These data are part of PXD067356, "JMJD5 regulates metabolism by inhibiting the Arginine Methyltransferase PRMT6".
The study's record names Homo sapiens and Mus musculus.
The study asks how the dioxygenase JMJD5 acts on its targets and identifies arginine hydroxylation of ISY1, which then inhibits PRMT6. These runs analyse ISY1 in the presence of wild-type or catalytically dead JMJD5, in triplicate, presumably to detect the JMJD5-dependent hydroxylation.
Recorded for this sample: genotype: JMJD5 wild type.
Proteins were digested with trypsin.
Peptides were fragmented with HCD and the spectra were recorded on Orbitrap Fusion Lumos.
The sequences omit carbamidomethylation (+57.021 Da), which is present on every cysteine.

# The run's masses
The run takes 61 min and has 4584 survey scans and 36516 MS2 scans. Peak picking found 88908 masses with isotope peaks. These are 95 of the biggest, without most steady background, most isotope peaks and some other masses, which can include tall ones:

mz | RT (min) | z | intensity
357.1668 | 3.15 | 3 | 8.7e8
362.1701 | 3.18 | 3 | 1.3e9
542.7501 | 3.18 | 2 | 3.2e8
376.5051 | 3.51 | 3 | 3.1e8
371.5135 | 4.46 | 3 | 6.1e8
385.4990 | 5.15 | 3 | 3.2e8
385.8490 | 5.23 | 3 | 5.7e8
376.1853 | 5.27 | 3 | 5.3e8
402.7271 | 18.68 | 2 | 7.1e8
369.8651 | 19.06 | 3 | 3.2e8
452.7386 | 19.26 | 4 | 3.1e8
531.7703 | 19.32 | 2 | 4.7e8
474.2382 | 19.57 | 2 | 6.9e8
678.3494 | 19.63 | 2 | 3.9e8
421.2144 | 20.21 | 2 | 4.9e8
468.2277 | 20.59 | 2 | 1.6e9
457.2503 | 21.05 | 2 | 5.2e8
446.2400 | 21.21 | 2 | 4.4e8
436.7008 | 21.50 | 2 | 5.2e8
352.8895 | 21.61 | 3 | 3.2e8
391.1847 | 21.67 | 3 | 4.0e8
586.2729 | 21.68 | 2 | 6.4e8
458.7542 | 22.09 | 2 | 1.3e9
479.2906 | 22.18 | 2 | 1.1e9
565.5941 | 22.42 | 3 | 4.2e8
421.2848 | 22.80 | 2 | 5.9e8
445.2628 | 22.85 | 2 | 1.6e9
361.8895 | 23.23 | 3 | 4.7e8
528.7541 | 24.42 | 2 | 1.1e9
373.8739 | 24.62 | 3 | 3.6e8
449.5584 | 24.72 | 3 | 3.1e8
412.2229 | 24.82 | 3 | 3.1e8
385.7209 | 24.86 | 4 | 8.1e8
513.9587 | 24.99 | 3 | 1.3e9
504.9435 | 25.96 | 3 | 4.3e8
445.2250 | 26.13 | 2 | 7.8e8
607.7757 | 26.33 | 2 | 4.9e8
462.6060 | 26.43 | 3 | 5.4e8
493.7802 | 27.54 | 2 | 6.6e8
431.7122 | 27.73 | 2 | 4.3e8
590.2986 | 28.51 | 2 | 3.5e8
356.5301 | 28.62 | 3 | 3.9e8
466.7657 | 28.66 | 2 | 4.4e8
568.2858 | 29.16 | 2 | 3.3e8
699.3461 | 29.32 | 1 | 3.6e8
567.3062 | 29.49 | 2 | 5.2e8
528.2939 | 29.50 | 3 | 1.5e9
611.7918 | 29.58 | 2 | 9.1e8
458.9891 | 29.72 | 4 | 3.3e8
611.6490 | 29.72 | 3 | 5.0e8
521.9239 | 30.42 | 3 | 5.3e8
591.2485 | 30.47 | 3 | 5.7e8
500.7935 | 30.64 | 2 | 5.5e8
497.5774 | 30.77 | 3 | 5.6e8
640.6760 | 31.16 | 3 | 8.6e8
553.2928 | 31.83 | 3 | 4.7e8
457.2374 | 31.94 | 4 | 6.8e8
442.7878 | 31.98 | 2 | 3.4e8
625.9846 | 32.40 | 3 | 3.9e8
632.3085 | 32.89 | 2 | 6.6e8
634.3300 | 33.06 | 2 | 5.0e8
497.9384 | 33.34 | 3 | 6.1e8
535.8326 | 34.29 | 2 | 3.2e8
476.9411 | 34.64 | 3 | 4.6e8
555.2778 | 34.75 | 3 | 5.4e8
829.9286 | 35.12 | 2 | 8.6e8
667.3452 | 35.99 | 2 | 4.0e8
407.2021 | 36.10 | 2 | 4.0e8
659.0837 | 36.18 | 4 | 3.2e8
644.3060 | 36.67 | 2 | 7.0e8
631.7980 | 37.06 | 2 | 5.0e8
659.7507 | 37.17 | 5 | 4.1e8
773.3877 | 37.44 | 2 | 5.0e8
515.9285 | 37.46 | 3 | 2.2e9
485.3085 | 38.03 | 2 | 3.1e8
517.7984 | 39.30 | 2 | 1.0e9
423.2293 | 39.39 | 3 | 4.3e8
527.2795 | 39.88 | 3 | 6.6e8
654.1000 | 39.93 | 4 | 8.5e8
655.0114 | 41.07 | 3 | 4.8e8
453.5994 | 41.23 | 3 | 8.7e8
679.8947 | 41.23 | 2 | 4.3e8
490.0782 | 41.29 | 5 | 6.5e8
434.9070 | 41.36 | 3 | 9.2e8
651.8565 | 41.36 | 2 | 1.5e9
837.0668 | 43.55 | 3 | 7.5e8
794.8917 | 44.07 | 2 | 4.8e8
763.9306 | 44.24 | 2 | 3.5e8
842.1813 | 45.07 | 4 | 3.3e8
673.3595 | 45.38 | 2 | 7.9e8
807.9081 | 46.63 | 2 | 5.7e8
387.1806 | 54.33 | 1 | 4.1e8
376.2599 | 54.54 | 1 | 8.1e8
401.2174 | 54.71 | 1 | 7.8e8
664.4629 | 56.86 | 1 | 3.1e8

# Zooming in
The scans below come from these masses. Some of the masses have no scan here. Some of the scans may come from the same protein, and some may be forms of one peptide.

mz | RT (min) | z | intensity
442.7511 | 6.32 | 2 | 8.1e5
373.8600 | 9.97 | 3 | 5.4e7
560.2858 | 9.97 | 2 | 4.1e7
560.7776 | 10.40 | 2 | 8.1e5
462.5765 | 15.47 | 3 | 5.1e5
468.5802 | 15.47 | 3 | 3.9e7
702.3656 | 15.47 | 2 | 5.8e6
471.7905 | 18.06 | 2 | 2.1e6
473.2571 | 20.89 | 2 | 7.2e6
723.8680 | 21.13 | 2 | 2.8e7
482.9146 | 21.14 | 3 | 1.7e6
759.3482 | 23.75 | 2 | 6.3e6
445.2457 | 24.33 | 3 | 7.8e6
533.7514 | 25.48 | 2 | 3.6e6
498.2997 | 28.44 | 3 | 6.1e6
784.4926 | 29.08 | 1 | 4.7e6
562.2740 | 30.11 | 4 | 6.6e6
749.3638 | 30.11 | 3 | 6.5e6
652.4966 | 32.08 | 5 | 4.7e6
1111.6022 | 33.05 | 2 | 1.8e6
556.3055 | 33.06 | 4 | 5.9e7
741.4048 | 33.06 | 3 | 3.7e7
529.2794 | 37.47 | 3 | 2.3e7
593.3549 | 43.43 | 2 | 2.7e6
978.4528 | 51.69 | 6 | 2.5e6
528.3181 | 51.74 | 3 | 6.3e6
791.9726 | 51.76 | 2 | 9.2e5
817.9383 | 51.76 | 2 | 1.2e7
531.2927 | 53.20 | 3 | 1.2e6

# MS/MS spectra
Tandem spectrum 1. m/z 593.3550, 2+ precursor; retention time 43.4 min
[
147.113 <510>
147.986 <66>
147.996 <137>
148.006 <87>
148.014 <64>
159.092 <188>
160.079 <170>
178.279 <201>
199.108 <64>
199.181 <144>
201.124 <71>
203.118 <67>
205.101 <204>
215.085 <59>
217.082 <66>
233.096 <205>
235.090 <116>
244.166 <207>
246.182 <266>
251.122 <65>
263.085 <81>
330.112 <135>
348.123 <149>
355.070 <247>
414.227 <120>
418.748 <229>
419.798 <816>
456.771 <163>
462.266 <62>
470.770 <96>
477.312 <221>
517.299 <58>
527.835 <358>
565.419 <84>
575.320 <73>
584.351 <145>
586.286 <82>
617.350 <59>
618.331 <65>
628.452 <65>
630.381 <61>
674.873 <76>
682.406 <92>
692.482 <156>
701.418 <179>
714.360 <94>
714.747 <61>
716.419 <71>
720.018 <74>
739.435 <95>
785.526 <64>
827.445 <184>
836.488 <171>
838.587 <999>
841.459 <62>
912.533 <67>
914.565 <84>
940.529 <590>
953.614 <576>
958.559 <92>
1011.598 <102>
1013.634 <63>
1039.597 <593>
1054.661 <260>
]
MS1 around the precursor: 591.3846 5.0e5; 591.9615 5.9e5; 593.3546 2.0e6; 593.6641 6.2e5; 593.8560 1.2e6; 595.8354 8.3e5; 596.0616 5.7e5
Peak labels:
147.113,y1+
205.101,a2+
215.085,b2-H2O+
217.082,internal TD
233.096,b2+
246.182,y2+
330.112,b3-H2O+
348.123,b3+
414.227,b7++
419.798,y7++
470.770,b8++
477.312,y8++
527.835,y9++
584.351,precursor-H2O++
628.452,y5+
692.482,internal PIRILV
714.360,b6+
827.445,b7+
838.587,y7+
912.533,a8+
940.529,b8+
953.614,y8+
1011.598,a9+
1039.597,b9+
1054.661,y9+
Candidate: MTDPIRILVK
Reliability: 99%
Alternative assignments: nothing close

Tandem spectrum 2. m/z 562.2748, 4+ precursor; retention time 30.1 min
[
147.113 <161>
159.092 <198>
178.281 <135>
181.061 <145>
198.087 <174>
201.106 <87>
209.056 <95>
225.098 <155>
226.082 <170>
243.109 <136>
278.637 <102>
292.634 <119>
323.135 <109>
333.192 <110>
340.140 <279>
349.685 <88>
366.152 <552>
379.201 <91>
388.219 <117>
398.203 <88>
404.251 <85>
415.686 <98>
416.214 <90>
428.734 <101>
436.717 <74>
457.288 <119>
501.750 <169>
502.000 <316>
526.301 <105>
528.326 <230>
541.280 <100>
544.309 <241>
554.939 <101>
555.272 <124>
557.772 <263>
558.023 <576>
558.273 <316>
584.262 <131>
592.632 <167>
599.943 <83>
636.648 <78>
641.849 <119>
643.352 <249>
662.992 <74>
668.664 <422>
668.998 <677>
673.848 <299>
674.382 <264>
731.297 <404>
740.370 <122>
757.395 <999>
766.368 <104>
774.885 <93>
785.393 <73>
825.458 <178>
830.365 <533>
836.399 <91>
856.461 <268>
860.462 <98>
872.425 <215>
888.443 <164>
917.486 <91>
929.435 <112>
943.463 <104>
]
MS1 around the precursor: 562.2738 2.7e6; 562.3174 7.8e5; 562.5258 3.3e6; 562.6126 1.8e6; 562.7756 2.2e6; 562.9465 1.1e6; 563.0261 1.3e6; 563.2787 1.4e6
Peak labels:
147.113,y1+
159.092,imm W
225.098,b2-H2O+
226.082,b2-NH3+
243.109,b2+
323.135,b3-NH3+
333.192,y2+
349.685,y5++
436.717,y7++
501.750,y17++++
502.000,y17++++ isotope
554.939,y14+++
555.272,y14+++ isotope
557.772,precursor-H2O++++
558.023,precursor-NH3++++
558.273,precursor-NH3++++ isotope
592.632,y15+++
668.664,y17+++
668.998,y17+++ isotope
785.393,y6+
872.425,y7+
888.443,y15++
943.463,y8+
Candidate: QNPMIQRNSSFASSHEVWK
Reliability: 99%
Alternative assignments: nothing close

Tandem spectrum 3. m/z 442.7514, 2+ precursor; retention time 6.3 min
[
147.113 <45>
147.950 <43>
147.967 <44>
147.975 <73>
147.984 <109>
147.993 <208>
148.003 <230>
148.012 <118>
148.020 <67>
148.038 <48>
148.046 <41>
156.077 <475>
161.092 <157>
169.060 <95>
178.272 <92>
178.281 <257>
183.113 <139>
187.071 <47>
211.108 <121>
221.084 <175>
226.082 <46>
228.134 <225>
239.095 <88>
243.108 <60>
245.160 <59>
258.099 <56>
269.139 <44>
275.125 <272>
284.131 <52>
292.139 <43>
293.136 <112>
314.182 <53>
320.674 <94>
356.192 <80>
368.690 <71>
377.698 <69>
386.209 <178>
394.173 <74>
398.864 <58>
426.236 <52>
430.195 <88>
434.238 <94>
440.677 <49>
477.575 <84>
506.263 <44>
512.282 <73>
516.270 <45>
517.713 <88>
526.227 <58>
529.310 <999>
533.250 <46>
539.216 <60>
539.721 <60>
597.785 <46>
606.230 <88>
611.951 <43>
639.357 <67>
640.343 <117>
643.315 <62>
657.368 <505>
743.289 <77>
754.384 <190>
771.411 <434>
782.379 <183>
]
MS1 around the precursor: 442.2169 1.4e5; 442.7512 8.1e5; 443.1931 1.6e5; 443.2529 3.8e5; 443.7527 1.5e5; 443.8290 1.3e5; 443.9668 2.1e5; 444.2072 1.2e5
Peak labels:
147.113,y1+
211.108,b2-NH3+
228.134,b2+
243.108,internal NQ
320.674,y5-NH3++
356.192,b3+
377.698,y6-NH3++
386.209,y6++
434.238,precursor-NH3++
512.282,y4-NH3+
529.310,y4+
639.357,y5-H2O+
640.343,y5-NH3+
657.368,y5+
754.384,y6-NH3+
771.411,y6+
Candidate: LNQPREK
Reliability: 90%
Alternative assignments: nothing close

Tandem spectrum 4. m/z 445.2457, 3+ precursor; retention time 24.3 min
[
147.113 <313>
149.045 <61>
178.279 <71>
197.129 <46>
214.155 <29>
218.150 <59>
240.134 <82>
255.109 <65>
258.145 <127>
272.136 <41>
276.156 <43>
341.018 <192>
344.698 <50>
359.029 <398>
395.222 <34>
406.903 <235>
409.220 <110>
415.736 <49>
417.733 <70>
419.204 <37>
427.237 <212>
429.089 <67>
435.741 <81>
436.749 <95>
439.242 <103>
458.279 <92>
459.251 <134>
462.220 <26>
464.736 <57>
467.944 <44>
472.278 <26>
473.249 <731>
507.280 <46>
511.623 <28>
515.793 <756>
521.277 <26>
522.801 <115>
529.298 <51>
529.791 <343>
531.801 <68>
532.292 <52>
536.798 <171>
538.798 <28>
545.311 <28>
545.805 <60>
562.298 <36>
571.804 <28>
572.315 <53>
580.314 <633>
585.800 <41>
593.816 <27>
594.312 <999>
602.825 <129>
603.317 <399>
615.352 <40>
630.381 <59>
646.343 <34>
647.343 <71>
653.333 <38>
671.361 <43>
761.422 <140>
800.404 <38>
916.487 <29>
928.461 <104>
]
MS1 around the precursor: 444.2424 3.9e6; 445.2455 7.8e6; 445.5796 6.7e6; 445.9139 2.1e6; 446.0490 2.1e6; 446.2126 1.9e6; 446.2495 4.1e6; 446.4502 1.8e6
Peak labels:
147.113,y1+
255.109,b2-NH3+
258.145,y2-H2O+
272.136,b2+
276.156,y2+
344.698,b5++
406.903,y9+++
409.220,b6++
419.204,b3+
439.242,precursor-H2O+++
464.736,b7-NH3++
473.249,b7++
521.277,b8-NH3++
522.801,y8-H2O++
529.791,b8++
531.801,y8++
532.292,b4+
585.800,b9-NH3++
594.312,b9++
646.343,y5+
671.361,b5-NH3+
800.404,b6-NH3+
928.461,b7-NH3+
Candidate: DRFLREQIEK
Reliability: 99%
Alternative assignments: nothing close

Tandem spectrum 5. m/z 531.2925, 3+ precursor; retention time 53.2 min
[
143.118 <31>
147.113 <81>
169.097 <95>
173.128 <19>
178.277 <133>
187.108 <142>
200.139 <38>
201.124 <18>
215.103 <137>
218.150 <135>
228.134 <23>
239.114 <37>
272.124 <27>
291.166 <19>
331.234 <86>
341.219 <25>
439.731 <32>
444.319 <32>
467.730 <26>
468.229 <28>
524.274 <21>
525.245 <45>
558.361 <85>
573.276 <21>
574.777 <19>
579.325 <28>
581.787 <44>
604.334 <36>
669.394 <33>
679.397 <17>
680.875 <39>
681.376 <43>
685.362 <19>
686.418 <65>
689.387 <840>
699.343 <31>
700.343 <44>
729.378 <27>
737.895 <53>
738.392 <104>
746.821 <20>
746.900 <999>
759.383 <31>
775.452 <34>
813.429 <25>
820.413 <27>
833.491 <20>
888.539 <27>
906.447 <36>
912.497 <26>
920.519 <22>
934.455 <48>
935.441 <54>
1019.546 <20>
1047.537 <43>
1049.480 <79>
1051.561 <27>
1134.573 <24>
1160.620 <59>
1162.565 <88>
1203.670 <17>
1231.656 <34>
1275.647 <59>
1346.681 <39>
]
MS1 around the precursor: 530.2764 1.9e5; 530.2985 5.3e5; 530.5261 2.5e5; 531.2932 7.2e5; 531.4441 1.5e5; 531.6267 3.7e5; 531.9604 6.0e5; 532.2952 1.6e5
Peak labels:
147.113,y1+
187.108,a2+
200.139,y2-H2O+
201.124,y2-NH3+
215.103,b2+
218.150,y2+
228.134,internal NL
272.124,b3+
331.234,y3+
341.219,internal NLL
444.319,y4+
558.361,y5+
574.777,b10++
604.334,y10++
669.394,y6-NH3+
680.875,y12-NH3++
681.376,y12-NH3++ isotope
686.418,y6+
689.387,y12++
737.895,y13-H2O++
738.392,y13-NH3++
746.900,y13++
759.383,b7+
833.491,y7+
906.447,b8+
920.519,y8+
1051.561,y9+
Candidate: VDGIRMSFQNLLAK
Reliability: 99%
Alternative assignments: nothing close

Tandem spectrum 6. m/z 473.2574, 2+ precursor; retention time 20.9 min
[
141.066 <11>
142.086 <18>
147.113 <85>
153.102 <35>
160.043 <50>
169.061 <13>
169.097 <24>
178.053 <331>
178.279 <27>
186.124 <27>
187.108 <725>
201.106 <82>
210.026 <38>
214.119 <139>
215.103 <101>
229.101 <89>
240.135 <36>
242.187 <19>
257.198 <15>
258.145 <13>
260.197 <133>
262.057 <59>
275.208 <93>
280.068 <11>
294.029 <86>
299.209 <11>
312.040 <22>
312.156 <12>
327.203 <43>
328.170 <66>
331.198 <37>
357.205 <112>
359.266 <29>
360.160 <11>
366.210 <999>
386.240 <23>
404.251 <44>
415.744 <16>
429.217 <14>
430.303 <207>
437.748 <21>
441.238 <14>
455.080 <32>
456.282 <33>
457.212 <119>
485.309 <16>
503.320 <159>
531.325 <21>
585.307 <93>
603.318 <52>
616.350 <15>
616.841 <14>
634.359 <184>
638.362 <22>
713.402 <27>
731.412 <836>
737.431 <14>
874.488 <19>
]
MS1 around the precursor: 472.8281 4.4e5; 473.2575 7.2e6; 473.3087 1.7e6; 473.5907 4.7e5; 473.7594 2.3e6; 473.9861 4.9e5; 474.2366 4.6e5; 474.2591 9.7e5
Peak labels:
147.113,y1+
187.108,a2+
201.106,internal PM-CO
215.103,b2+
229.101,internal PM
240.135,internal EK-H2O
257.198,y2-H2O+
258.145,internal EK
275.208,y2+
312.156,b3+
328.170,internal VPM
357.205,y6-H2O++
360.160,internal MVE
366.210,y6++
386.240,y3-H2O+
404.251,y3+
415.744,y7++
457.212,internal PMVE
485.309,y4-H2O+
503.320,y4+
585.307,internal PMVEK
616.350,y5-H2O+
634.359,y5+
713.402,y6-H2O+
731.412,y6+
Candidate: DVPMVEKK
Reliability: 99%
Alternative assignments: nothing close
Another precursor seems to contribute: ANGTTVHVGIHPSK [z=3] - y3+ 331.198, y6+ 638.362, y7+ 737.431, y8+ 874.488

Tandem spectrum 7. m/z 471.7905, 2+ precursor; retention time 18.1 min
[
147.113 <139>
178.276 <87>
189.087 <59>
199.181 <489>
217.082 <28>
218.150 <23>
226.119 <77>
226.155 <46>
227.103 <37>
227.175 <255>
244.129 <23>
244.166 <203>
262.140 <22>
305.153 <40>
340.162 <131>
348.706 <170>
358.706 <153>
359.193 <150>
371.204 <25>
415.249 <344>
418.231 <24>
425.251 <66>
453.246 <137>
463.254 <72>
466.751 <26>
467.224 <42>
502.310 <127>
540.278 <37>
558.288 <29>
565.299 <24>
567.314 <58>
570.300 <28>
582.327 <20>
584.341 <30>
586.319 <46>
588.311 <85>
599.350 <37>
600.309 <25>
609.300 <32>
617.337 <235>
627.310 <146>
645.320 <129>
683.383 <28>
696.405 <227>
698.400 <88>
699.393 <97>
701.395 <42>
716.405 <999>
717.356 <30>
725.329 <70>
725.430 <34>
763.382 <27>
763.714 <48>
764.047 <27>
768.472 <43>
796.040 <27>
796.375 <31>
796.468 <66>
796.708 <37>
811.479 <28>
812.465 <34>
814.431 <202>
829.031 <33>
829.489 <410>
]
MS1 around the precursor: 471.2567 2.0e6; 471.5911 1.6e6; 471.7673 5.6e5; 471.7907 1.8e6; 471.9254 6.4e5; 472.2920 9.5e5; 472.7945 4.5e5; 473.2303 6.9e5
Peak labels:
147.113,y1+
199.181,a2+
218.150,y2+
227.175,b2+
358.706,y6++
371.204,internal VDR
415.249,y7++
502.310,y4+
600.309,y5-NH3+
617.337,y5+
698.400,y6-H2O+
716.405,y6+
725.430,b6+
768.472,a7+
796.468,b7+
811.479,y7-H2O+
812.465,y7-NH3+
829.489,y7+
Candidate: ILVDRQAK
Reliability: 99%
Alternative assignments: nothing close
Another precursor seems to contribute: KPASSSSAPQNIPK [z=3] - b2+ 226.155, y2+ 244.166, b6+ 558.288, y5+ 599.350, b7+ 645.320, y6+ 696.405

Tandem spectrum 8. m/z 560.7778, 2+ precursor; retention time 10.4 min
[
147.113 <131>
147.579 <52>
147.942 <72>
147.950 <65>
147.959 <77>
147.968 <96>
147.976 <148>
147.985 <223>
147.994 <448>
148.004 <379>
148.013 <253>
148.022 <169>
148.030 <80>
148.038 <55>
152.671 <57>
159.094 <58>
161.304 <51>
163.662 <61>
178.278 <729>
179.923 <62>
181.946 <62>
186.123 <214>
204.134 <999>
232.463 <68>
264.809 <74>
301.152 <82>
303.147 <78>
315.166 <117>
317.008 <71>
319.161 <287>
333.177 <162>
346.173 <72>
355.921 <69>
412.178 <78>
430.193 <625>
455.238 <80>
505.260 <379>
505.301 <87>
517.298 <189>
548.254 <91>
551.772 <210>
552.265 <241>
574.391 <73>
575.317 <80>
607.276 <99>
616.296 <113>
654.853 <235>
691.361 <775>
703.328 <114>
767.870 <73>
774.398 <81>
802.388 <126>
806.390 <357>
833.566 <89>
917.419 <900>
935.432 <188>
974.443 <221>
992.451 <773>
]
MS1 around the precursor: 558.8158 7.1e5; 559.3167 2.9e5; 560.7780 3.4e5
Peak labels:
147.113,y1+
186.123,b2+
204.134,y2+
301.152,y3-H2O+
315.166,b3+
319.161,y3+
412.178,b4-H2O+
430.193,b4+
505.260,y5+
551.772,precursor-H2O++
552.265,precursor-NH3++
616.296,b6+
691.361,y7+
703.328,b7+
774.398,a8+
802.388,b8+
806.390,y8+
917.419,b9+
935.432,y9+
974.443,b10+
992.451,y10+
Candidate: KGEN[+0.9840]SVSVDGK
Reliability: 99%
Alternative assignments: nothing close

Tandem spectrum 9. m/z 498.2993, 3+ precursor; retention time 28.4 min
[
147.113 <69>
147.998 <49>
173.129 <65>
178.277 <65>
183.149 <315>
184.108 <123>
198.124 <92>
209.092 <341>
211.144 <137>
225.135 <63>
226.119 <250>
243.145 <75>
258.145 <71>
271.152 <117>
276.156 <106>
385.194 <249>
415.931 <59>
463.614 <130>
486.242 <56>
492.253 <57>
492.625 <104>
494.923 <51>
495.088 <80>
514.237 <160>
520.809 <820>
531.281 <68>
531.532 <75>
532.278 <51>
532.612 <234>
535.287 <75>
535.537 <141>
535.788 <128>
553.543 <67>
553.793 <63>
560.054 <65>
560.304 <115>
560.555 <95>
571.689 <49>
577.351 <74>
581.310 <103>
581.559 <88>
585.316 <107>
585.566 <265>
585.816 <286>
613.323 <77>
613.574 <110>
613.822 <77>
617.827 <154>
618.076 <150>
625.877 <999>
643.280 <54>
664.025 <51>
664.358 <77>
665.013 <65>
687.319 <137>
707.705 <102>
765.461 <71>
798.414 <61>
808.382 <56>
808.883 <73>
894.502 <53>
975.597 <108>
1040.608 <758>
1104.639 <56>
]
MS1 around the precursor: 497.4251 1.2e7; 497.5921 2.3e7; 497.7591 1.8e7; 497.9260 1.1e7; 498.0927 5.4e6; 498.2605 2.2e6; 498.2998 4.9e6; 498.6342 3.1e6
Peak labels:
147.113,y1+
225.135,b2-H2O+
226.119,b2-NH3+
243.145,b2+
258.145,y2-H2O+
276.156,y2+
492.625,precursor-NH3+++
520.809,y9++
577.351,y10++
625.877,y11++
1040.608,y9+
Candidate: NKPIPALRVVEEK
Reliability: 90%
Alternative assignments: nothing close

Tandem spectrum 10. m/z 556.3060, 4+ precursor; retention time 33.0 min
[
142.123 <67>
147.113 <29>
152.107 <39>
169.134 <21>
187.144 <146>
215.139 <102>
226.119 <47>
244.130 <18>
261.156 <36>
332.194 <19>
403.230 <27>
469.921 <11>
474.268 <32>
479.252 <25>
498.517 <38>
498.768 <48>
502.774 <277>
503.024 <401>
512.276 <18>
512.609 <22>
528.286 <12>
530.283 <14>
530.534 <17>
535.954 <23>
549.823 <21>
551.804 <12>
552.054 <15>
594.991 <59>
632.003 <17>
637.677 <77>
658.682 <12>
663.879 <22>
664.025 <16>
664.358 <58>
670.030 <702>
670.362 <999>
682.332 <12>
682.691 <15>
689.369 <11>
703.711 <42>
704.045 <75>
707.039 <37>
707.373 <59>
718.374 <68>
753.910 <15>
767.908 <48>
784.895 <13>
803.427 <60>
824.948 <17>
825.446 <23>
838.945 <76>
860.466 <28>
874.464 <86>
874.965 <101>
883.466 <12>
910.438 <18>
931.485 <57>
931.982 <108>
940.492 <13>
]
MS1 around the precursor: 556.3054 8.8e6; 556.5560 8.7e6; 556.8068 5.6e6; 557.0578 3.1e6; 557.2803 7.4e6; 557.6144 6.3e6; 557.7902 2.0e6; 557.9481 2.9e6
Peak labels:
147.113,y1+
187.144,a2+
215.139,b2+
244.130,y2-NH3+
261.156,y2+
332.194,y3+
403.230,y4+
474.268,y5+
502.774,y19++++
503.024,y19++++ isotope
549.823,y11++
551.804,precursor-H2O++++
552.054,precursor-NH3++++
594.991,y17+++
637.677,y18+++
663.879,y13++
670.030,y19+++
670.362,y19+++ isotope
682.332,internal PQGQRD
703.711,y20+++
704.045,y20+++ isotope
825.446,b15++
883.466,y17-NH3++
Candidate: LTPQGQRDLDRIAGQVAAANK
Reliability: 99%
Alternative assignments: nothing close

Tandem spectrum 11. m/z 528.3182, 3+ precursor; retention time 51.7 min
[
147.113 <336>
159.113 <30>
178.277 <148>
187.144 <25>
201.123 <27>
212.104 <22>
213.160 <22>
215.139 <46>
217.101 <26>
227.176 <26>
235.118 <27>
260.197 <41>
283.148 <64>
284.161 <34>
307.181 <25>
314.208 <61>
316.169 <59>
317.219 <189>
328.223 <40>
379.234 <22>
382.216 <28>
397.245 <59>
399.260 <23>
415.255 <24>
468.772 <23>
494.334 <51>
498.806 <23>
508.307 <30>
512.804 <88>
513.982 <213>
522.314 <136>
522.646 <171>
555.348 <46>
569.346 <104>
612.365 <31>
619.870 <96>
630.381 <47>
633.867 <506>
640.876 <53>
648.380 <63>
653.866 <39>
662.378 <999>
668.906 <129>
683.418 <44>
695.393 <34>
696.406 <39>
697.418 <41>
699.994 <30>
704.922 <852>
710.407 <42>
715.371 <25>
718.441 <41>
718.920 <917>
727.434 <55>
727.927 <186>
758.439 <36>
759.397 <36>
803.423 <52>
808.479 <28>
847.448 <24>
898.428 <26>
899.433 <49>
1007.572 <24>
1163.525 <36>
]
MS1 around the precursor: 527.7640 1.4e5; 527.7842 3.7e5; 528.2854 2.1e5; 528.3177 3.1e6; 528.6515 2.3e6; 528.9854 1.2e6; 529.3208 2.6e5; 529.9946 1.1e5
Peak labels:
147.113,y1+
159.113,y3++
212.104,b2-H2O+
213.160,internal VL
260.197,y2+
307.181,b5++
317.219,y3+
468.772,b8-NH3++
512.804,b9++
522.314,precursor-H2O+++
522.646,precursor-NH3+++
569.346,b10++
612.365,y6-H2O+
630.381,y6+
633.867,b11++
653.866,b12-NH3++
662.378,b12++
668.906,y12-NH3++
695.393,b6-NH3+
710.407,b13-NH3++
718.441,y13-NH3++
718.920,b13++
758.439,y7+
808.479,b7-NH3+
1007.572,b9-NH3+
Candidate: [+43.0058]-SVARRVLQALEGLK
Reliability: 85%
Alternative assignments: nothing close

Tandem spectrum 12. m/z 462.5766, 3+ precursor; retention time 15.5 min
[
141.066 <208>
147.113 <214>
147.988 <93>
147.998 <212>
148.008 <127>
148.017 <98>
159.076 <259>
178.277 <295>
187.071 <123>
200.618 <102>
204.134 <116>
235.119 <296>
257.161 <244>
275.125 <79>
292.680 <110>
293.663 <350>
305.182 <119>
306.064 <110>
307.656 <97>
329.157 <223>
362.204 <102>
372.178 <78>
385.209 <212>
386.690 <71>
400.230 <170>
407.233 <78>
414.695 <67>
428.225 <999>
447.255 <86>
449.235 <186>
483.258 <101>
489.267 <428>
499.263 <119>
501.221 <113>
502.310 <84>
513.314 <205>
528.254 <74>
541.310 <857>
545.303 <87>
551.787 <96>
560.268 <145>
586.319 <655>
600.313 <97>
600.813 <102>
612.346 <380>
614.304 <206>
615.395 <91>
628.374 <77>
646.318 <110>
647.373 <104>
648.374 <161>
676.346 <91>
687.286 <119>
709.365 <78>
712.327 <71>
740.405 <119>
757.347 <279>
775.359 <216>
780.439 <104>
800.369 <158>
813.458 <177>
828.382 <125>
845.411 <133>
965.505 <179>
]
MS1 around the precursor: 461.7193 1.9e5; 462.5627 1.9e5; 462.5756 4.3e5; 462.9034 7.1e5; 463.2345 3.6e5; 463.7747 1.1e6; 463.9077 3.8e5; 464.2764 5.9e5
Peak labels:
147.113,y1+
204.134,y2+
305.182,y3+
329.157,b3+
362.204,y4+
400.230,a4+
414.695,y9-NH3++
428.225,b4+
449.235,y5+
513.314,a5+
541.310,b5+
560.268,y6-NH3+
612.346,b6+
646.318,y7+
740.405,b7+
757.347,y8-NH3+
828.382,y9-NH3+
845.411,y9+
Candidate: GRDVIAQS[-18.0106]QSGTGK
Reliability: 90%
Alternative assignments: nothing close

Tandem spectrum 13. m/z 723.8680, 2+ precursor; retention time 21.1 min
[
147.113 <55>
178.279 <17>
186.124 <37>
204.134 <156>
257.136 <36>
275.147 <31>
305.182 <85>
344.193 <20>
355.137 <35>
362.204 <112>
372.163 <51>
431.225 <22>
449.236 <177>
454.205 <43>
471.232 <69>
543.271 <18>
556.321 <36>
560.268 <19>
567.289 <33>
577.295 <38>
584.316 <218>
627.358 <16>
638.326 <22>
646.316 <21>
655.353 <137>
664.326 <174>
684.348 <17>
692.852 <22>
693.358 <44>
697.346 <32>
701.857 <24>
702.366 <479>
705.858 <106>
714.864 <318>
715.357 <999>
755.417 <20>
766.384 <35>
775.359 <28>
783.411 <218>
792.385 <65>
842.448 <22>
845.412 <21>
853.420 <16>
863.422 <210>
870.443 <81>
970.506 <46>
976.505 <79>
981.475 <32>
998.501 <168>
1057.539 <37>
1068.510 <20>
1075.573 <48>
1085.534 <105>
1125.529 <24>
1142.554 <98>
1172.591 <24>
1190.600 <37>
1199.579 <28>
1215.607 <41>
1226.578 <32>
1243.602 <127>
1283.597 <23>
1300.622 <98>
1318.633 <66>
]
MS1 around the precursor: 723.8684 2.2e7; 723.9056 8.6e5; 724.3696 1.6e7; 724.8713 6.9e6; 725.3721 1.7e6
Against scan 12, this peptide measures about 61.01 Da heavier. Recurring here: that scan's y1+, y2+, y3+, y4+ and y5+.
Peak labels:
147.113,y1+
186.124,y2-H2O+
204.134,y2+
257.136,b2+
305.182,y3+
344.193,y4-H2O+
355.137,b3-NH3+
362.204,y4+
372.163,b3+
431.225,y5-H2O+
449.236,y5+
454.205,b4-NH3+
471.232,b4+
543.271,b10++
556.321,a5+
560.268,y6-NH3+
567.289,b5-NH3+
577.295,y6+
584.316,b5+
627.358,a6+
638.326,b6-NH3+
646.316,y7-H2O+
655.353,b6+
664.326,y7+
714.864,precursor-H2O++
715.357,precursor-NH3++
755.417,a7+
766.384,b7-NH3+
775.359,y8-NH3+
783.411,b7+
792.385,y8+
842.448,a8+
845.412,y9-H2O+
853.420,b8-NH3+
863.422,y9+
870.443,b8+
970.506,a9+
976.505,y10+
981.475,b9-NH3+
998.501,b9+
1057.539,a10+
1068.510,b10-NH3+
1075.573,y11+
1085.534,b10+
1125.529,b11-NH3+
1142.554,b11+
1172.591,y12-H2O+
1190.600,y12+
1215.607,a12+
1226.578,b12-NH3+
1243.602,b12+
1283.597,b13-NH3+
1300.622,b13+
Candidate: [+43.0058]-GRDVIAQSQSGTGK
Reliability: 85%
Alternative assignments: nothing close

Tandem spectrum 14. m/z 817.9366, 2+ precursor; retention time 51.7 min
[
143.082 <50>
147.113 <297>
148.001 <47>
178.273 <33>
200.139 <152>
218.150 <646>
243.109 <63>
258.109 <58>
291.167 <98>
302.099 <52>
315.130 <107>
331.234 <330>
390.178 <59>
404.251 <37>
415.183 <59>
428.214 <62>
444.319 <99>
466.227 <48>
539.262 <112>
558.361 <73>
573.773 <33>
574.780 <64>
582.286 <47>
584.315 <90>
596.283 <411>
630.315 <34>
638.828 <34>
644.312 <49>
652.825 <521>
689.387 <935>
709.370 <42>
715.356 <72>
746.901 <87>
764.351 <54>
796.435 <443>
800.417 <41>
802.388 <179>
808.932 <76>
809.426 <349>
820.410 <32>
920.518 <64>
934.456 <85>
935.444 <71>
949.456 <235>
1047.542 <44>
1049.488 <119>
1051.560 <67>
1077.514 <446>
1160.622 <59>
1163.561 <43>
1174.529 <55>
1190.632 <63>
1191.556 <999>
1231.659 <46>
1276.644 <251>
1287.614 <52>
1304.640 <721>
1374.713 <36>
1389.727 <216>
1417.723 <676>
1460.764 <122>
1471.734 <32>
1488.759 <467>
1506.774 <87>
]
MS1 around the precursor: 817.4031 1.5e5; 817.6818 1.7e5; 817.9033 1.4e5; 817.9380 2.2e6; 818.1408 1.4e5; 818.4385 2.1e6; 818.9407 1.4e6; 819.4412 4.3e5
Against scan 5, this peptide measures about 43.00 Da heavier. Recurring here: that scan's y2+, y3+, y4+, y5+, y8+, y9+, y12++ and y13++. Moved by the same mass, divided by the ion's charge: that scan's b2+ to 258.109, b3+ to 315.130, b7+ to 802.388, b8+ to 949.456, b10++ to 596.283.
Peak labels:
143.082,b1+
147.113,y1+
200.139,y2-H2O+
218.150,y2+
243.109,internal QN
258.109,b2+
315.130,b3+
331.234,y3+
390.178,internal FQN
428.214,b4+
444.319,y4+
466.227,b8-H2O++
539.262,b9++
558.361,y5+
584.315,b5+
596.283,b10++
644.312,b11-NH3++
652.825,b11++
689.387,y12++
709.370,b12++
715.356,b6+
746.901,y13++
802.388,b7+
808.932,precursor-H2O++
809.426,precursor-NH3++
920.518,y8+
949.456,b8+
1051.560,y9+
1077.514,b9+
1163.561,a10+
1174.529,b10-NH3+
1190.632,y10-NH3+
1191.556,b10+
1276.644,a11+
1287.614,b11-NH3+
1304.640,b11+
1389.727,a12+
1417.723,b12+
1460.764,a13+
1471.734,b13-NH3+
1488.759,b13+
Candidate: [+43.0058]-VDGIRMSFQNLLAK
Reliability: 85%
Alternative assignments: nothing close

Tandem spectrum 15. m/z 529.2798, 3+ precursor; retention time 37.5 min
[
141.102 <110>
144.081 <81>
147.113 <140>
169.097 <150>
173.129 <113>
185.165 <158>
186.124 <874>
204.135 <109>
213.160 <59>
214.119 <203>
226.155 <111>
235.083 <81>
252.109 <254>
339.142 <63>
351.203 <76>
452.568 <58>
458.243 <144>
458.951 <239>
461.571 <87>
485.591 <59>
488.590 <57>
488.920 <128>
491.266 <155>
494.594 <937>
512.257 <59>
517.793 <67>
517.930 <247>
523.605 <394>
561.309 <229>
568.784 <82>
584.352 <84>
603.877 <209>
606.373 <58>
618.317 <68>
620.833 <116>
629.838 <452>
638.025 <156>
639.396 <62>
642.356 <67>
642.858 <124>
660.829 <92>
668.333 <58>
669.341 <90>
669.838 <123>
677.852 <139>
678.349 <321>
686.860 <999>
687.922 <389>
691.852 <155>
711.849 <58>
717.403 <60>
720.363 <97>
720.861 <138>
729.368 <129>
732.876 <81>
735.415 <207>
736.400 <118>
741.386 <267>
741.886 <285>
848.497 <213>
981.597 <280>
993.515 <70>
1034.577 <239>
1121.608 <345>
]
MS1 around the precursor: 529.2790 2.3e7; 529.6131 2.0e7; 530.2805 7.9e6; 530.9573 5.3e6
Peak labels:
147.113,y1+
186.124,a2+
204.135,y2+
214.119,b2+
252.109,internal NH
339.142,internal NHS
351.203,y3+
458.243,y11+++
491.266,y12+++
517.793,y8++
523.605,precursor-NH3+++
561.309,y9++
568.784,b9++
606.373,y5+
618.317,b10++
620.833,y10-H2O++
629.838,y10++
677.852,y11-H2O++
678.349,y11-NH3++
686.860,y11++
691.852,b11++
711.849,b12-NH3++
717.403,y6-H2O+
720.363,b12++
720.861,b12++ isotope
735.415,y6+
736.400,y12++
848.497,y7+
1034.577,y8+
1121.608,y9+
Candidate: NVNHSWIERVFGK
Reliability: 99%
Alternative assignments: nothing close

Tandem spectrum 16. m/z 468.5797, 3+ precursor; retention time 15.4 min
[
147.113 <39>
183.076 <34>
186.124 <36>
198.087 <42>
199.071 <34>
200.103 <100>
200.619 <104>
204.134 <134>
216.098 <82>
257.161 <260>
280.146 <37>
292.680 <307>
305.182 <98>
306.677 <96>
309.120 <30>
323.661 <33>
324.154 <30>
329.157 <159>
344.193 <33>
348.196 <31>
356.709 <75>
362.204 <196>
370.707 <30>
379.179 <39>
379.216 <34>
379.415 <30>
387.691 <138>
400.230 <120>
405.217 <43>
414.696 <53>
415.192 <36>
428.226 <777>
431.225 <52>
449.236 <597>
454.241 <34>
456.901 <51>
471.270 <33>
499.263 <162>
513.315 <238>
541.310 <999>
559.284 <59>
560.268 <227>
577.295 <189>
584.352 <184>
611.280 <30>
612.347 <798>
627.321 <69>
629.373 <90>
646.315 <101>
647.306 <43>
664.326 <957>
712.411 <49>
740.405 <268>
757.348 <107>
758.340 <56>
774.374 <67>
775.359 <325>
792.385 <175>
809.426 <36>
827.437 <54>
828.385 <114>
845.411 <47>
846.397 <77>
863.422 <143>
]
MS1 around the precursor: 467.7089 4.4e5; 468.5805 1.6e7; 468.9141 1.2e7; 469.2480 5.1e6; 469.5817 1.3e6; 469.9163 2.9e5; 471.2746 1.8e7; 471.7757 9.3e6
Compared with scan 12, this peptide measures about 18.01 Da heavier. Shared peaks include that scan's b5+, b6+, b7+, y1+, y2+, y3+, y4+ and y5+. Moved by the same mass: that scan's y7+ to 664.326, y9+ to 863.422.
Peak labels:
147.113,y1+
186.124,y2-H2O+
198.087,internal QS-H2O
200.103,internal AQ
204.134,y2+
216.098,internal QS
280.146,y6-H2O++
305.182,y3+
306.677,b6++
323.661,y7-H2O++
324.154,y7-NH3++
329.157,b3+
344.193,y4-H2O+
362.204,y4+
370.707,b7++
387.691,y8-H2O++
400.230,a4+
405.217,b8-H2O++
415.192,internal AQSQ
428.226,b4+
431.225,y5-H2O+
449.236,y5+
513.315,a5+
541.310,b5+
559.284,y6-H2O+
560.268,y6-NH3+
577.295,y6+
584.352,a6+
612.347,b6+
646.315,y7-H2O+
647.306,y7-NH3+
664.326,y7+
712.411,a7+
740.405,b7+
774.374,y8-H2O+
775.359,y8-NH3+
792.385,y8+
809.426,b8-H2O+
827.437,b8+
845.411,y9-H2O+
846.397,y9-NH3+
863.422,y9+
Candidate: GRDVIAQSQSGTGK
Reliability: 99%
Alternative assignments: nothing close

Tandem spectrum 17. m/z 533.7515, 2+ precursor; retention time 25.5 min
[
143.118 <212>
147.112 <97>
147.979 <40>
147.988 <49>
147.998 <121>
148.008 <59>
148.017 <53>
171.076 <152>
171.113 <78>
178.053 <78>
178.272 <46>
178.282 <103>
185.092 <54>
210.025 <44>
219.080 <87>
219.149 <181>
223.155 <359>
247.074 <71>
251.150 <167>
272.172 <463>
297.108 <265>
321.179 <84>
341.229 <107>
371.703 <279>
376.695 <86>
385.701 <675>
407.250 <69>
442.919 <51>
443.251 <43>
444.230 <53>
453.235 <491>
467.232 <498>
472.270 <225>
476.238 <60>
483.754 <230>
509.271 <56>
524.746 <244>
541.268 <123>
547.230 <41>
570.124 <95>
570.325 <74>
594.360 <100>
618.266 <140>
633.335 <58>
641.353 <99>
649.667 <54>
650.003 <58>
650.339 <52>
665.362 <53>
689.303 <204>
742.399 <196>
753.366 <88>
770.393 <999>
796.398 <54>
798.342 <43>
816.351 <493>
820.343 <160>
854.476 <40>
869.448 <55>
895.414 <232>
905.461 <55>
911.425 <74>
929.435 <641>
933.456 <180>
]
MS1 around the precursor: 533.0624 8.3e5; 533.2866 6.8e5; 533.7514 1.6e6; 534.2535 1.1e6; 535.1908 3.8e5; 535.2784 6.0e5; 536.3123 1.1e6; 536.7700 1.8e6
Peak labels:
223.155,a2+
251.150,b2+
297.108,y2+
321.179,b5++
376.695,b6-H2O++
385.701,b6++
407.250,b3+
467.232,b7++
524.746,precursor-H2O++
641.353,b5+
742.399,a6+
753.366,b6-NH3+
770.393,b6+
798.342,y6-H2O+
816.351,y6+
905.461,a7+
911.425,y7-H2O+
929.435,y7+
933.456,b7+
Candidate: HIRFSEYD
Reliability: 99%
Alternative assignments: nothing close

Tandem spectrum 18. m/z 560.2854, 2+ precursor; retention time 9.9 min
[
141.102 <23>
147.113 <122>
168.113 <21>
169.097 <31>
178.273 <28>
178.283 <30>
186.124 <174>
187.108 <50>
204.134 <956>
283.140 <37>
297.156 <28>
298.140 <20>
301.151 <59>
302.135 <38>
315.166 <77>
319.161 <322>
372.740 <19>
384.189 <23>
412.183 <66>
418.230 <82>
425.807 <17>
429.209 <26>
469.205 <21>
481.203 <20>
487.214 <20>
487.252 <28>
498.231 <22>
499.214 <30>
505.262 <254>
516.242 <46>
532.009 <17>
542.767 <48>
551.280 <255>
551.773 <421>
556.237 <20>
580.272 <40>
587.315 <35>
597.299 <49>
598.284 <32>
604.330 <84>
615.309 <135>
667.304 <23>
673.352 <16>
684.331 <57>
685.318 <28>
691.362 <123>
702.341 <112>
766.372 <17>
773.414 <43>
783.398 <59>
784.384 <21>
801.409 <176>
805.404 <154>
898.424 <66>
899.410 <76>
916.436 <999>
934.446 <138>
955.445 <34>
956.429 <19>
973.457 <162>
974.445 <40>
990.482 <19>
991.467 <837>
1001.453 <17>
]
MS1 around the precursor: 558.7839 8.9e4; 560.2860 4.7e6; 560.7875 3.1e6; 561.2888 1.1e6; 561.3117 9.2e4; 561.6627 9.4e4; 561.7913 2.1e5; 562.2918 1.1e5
Compared with scan 8, this peptide measures about 0.98 Da lighter. Shared peaks include that scan's b2+, b3+, y1+, y2+, y3+, y5+ and y7+. Moved by the same mass: scan 8's b4+ to 429.209, b6+ to 615.309, b7+ to 702.341, b8+ to 801.409, b9+ to 916.436.
Peak labels:
147.113,y1+
168.113,b2-H2O+
169.097,b2-NH3+
186.124,b2+
187.108,y2-NH3+
204.134,y2+
297.156,b3-H2O+
298.140,b3-NH3+
301.151,y3-H2O+
302.135,y3-NH3+
315.166,b3+
319.161,y3+
412.183,b4-NH3+
418.230,y4+
429.209,b4+
487.252,y5-H2O+
498.231,b5-H2O+
499.214,b5-NH3+
505.262,y5+
516.242,b5+
551.280,precursor-H2O++
551.773,precursor-NH3++
587.315,a6+
597.299,b6-H2O+
598.284,b6-NH3+
604.330,y6+
615.309,b6+
673.352,y7-H2O+
684.331,b7-H2O+
685.318,b7-NH3+
691.362,y7+
702.341,b7+
773.414,a8+
783.398,b8-H2O+
784.384,b8-NH3+
801.409,b8+
805.404,y8+
898.424,b9-H2O+
899.410,b9-NH3+
916.436,b9+
934.446,y9+
955.445,b10-H2O+
956.429,b10-NH3+
973.457,b10+
974.445,y10-NH3+
991.467,y10+
Candidate: KGENSVSVDGK
Reliability: 99%
Alternative assignments: nothing close

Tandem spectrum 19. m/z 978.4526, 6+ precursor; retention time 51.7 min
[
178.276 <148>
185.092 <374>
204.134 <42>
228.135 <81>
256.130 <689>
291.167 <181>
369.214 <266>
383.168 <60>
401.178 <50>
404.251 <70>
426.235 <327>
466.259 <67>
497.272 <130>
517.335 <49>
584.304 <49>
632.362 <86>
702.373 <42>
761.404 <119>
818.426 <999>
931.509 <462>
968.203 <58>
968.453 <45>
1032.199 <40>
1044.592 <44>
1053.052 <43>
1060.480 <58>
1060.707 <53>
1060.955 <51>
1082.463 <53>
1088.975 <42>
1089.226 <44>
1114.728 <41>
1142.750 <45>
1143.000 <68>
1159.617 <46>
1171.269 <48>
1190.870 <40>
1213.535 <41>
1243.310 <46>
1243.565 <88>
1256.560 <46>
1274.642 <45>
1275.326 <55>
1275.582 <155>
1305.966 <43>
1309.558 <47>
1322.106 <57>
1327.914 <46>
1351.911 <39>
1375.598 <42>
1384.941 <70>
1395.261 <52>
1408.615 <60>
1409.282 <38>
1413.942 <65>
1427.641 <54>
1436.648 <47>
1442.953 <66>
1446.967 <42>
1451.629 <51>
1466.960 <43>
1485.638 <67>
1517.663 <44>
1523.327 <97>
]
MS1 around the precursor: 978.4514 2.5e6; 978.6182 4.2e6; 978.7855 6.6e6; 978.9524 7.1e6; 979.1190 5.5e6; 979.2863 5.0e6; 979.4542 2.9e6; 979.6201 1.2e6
Peak labels: no assignments
Candidate: no peptide assigned

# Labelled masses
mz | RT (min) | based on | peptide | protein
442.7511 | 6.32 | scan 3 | LNQPREK | LARP7
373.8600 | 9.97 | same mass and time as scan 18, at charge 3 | KGENSVSVDGK | AP3D1
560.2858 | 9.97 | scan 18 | KGENSVSVDGK | AP3D1
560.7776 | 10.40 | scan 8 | KGEN[+0.9840]SVSVDGK | AP3D1
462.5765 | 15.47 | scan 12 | GRDVIAQS[-18.0106]QSGTGK | EIF4A3
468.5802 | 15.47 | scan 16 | GRDVIAQSQSGTGK | EIF4A3
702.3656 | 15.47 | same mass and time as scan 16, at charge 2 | GRDVIAQSQSGTGK | EIF4A3
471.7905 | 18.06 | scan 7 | ILVDRQAK | LARP7
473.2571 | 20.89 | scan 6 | DVPMVEKK | AP3D1
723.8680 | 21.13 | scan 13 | [+43.0058]-GRDVIAQSQSGTGK | EIF4A3
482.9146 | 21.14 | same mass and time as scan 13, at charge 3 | [+43.0058]-GRDVIAQSQSGTGK | EIF4A3
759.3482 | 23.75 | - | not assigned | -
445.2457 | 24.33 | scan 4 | DRFLREQIEK | LARP7
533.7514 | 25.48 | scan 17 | HIRFSEYD | LARP7
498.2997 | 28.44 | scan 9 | NKPIPALRVVEEK | LARP7
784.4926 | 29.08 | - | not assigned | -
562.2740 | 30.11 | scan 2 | QNPMIQRNSSFASSHEVWK | POLR3F
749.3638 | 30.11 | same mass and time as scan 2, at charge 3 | QNPMIQRNSSFASSHEVWK | POLR3F
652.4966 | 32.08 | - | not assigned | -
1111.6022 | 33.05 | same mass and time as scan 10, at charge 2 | LTPQGQRDLDRIAGQVAAANK | RPS19
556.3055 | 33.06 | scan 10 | LTPQGQRDLDRIAGQVAAANK | RPS19
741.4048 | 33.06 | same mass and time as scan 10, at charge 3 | LTPQGQRDLDRIAGQVAAANK | RPS19
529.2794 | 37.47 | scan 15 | NVNHSWIERVFGK | LARP7
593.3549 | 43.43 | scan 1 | MTDPIRILVK | EIF4A3
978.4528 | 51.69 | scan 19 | not assigned | -
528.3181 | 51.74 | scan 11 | [+43.0058]-SVARRVLQALEGLK | RPS19
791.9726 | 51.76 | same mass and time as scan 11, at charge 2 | [+43.0058]-SVARRVLQALEGLK | RPS19
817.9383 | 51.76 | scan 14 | [+43.0058]-VDGIRMSFQNLLAK | AP3D1
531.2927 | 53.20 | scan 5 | VDGIRMSFQNLLAK | AP3D1

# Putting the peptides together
- Scans 1, 12, 13 and 16: 2 peptides of Eukaryotic initiation factor 4A-III (EIF4A3, P38919). These scans cover residues 75-88 and 233-242 of its 411 residues.
- Scans 3, 4, 7, 9, 15 and 17: 6 peptides of La-related protein 7 (LARP7, Q4G0J3). These scans cover residues 54-63, 135-147, 206-218, 536-550 and 575-582 of its 582 residues.
- Scans 5, 6, 8, 14 and 18: 3 peptides of AP-3 complex subunit delta-1 (AP3D1, O14617). These scans cover residues 833-840, 1074-1087 and 1122-1132 of its 1153 residues.
- Scans 10 and 11: 2 peptides of Small ribosomal subunit protein eS19 (RPS19, P39019). These scans cover residues 98-111 and 123-143 of its 145 residues.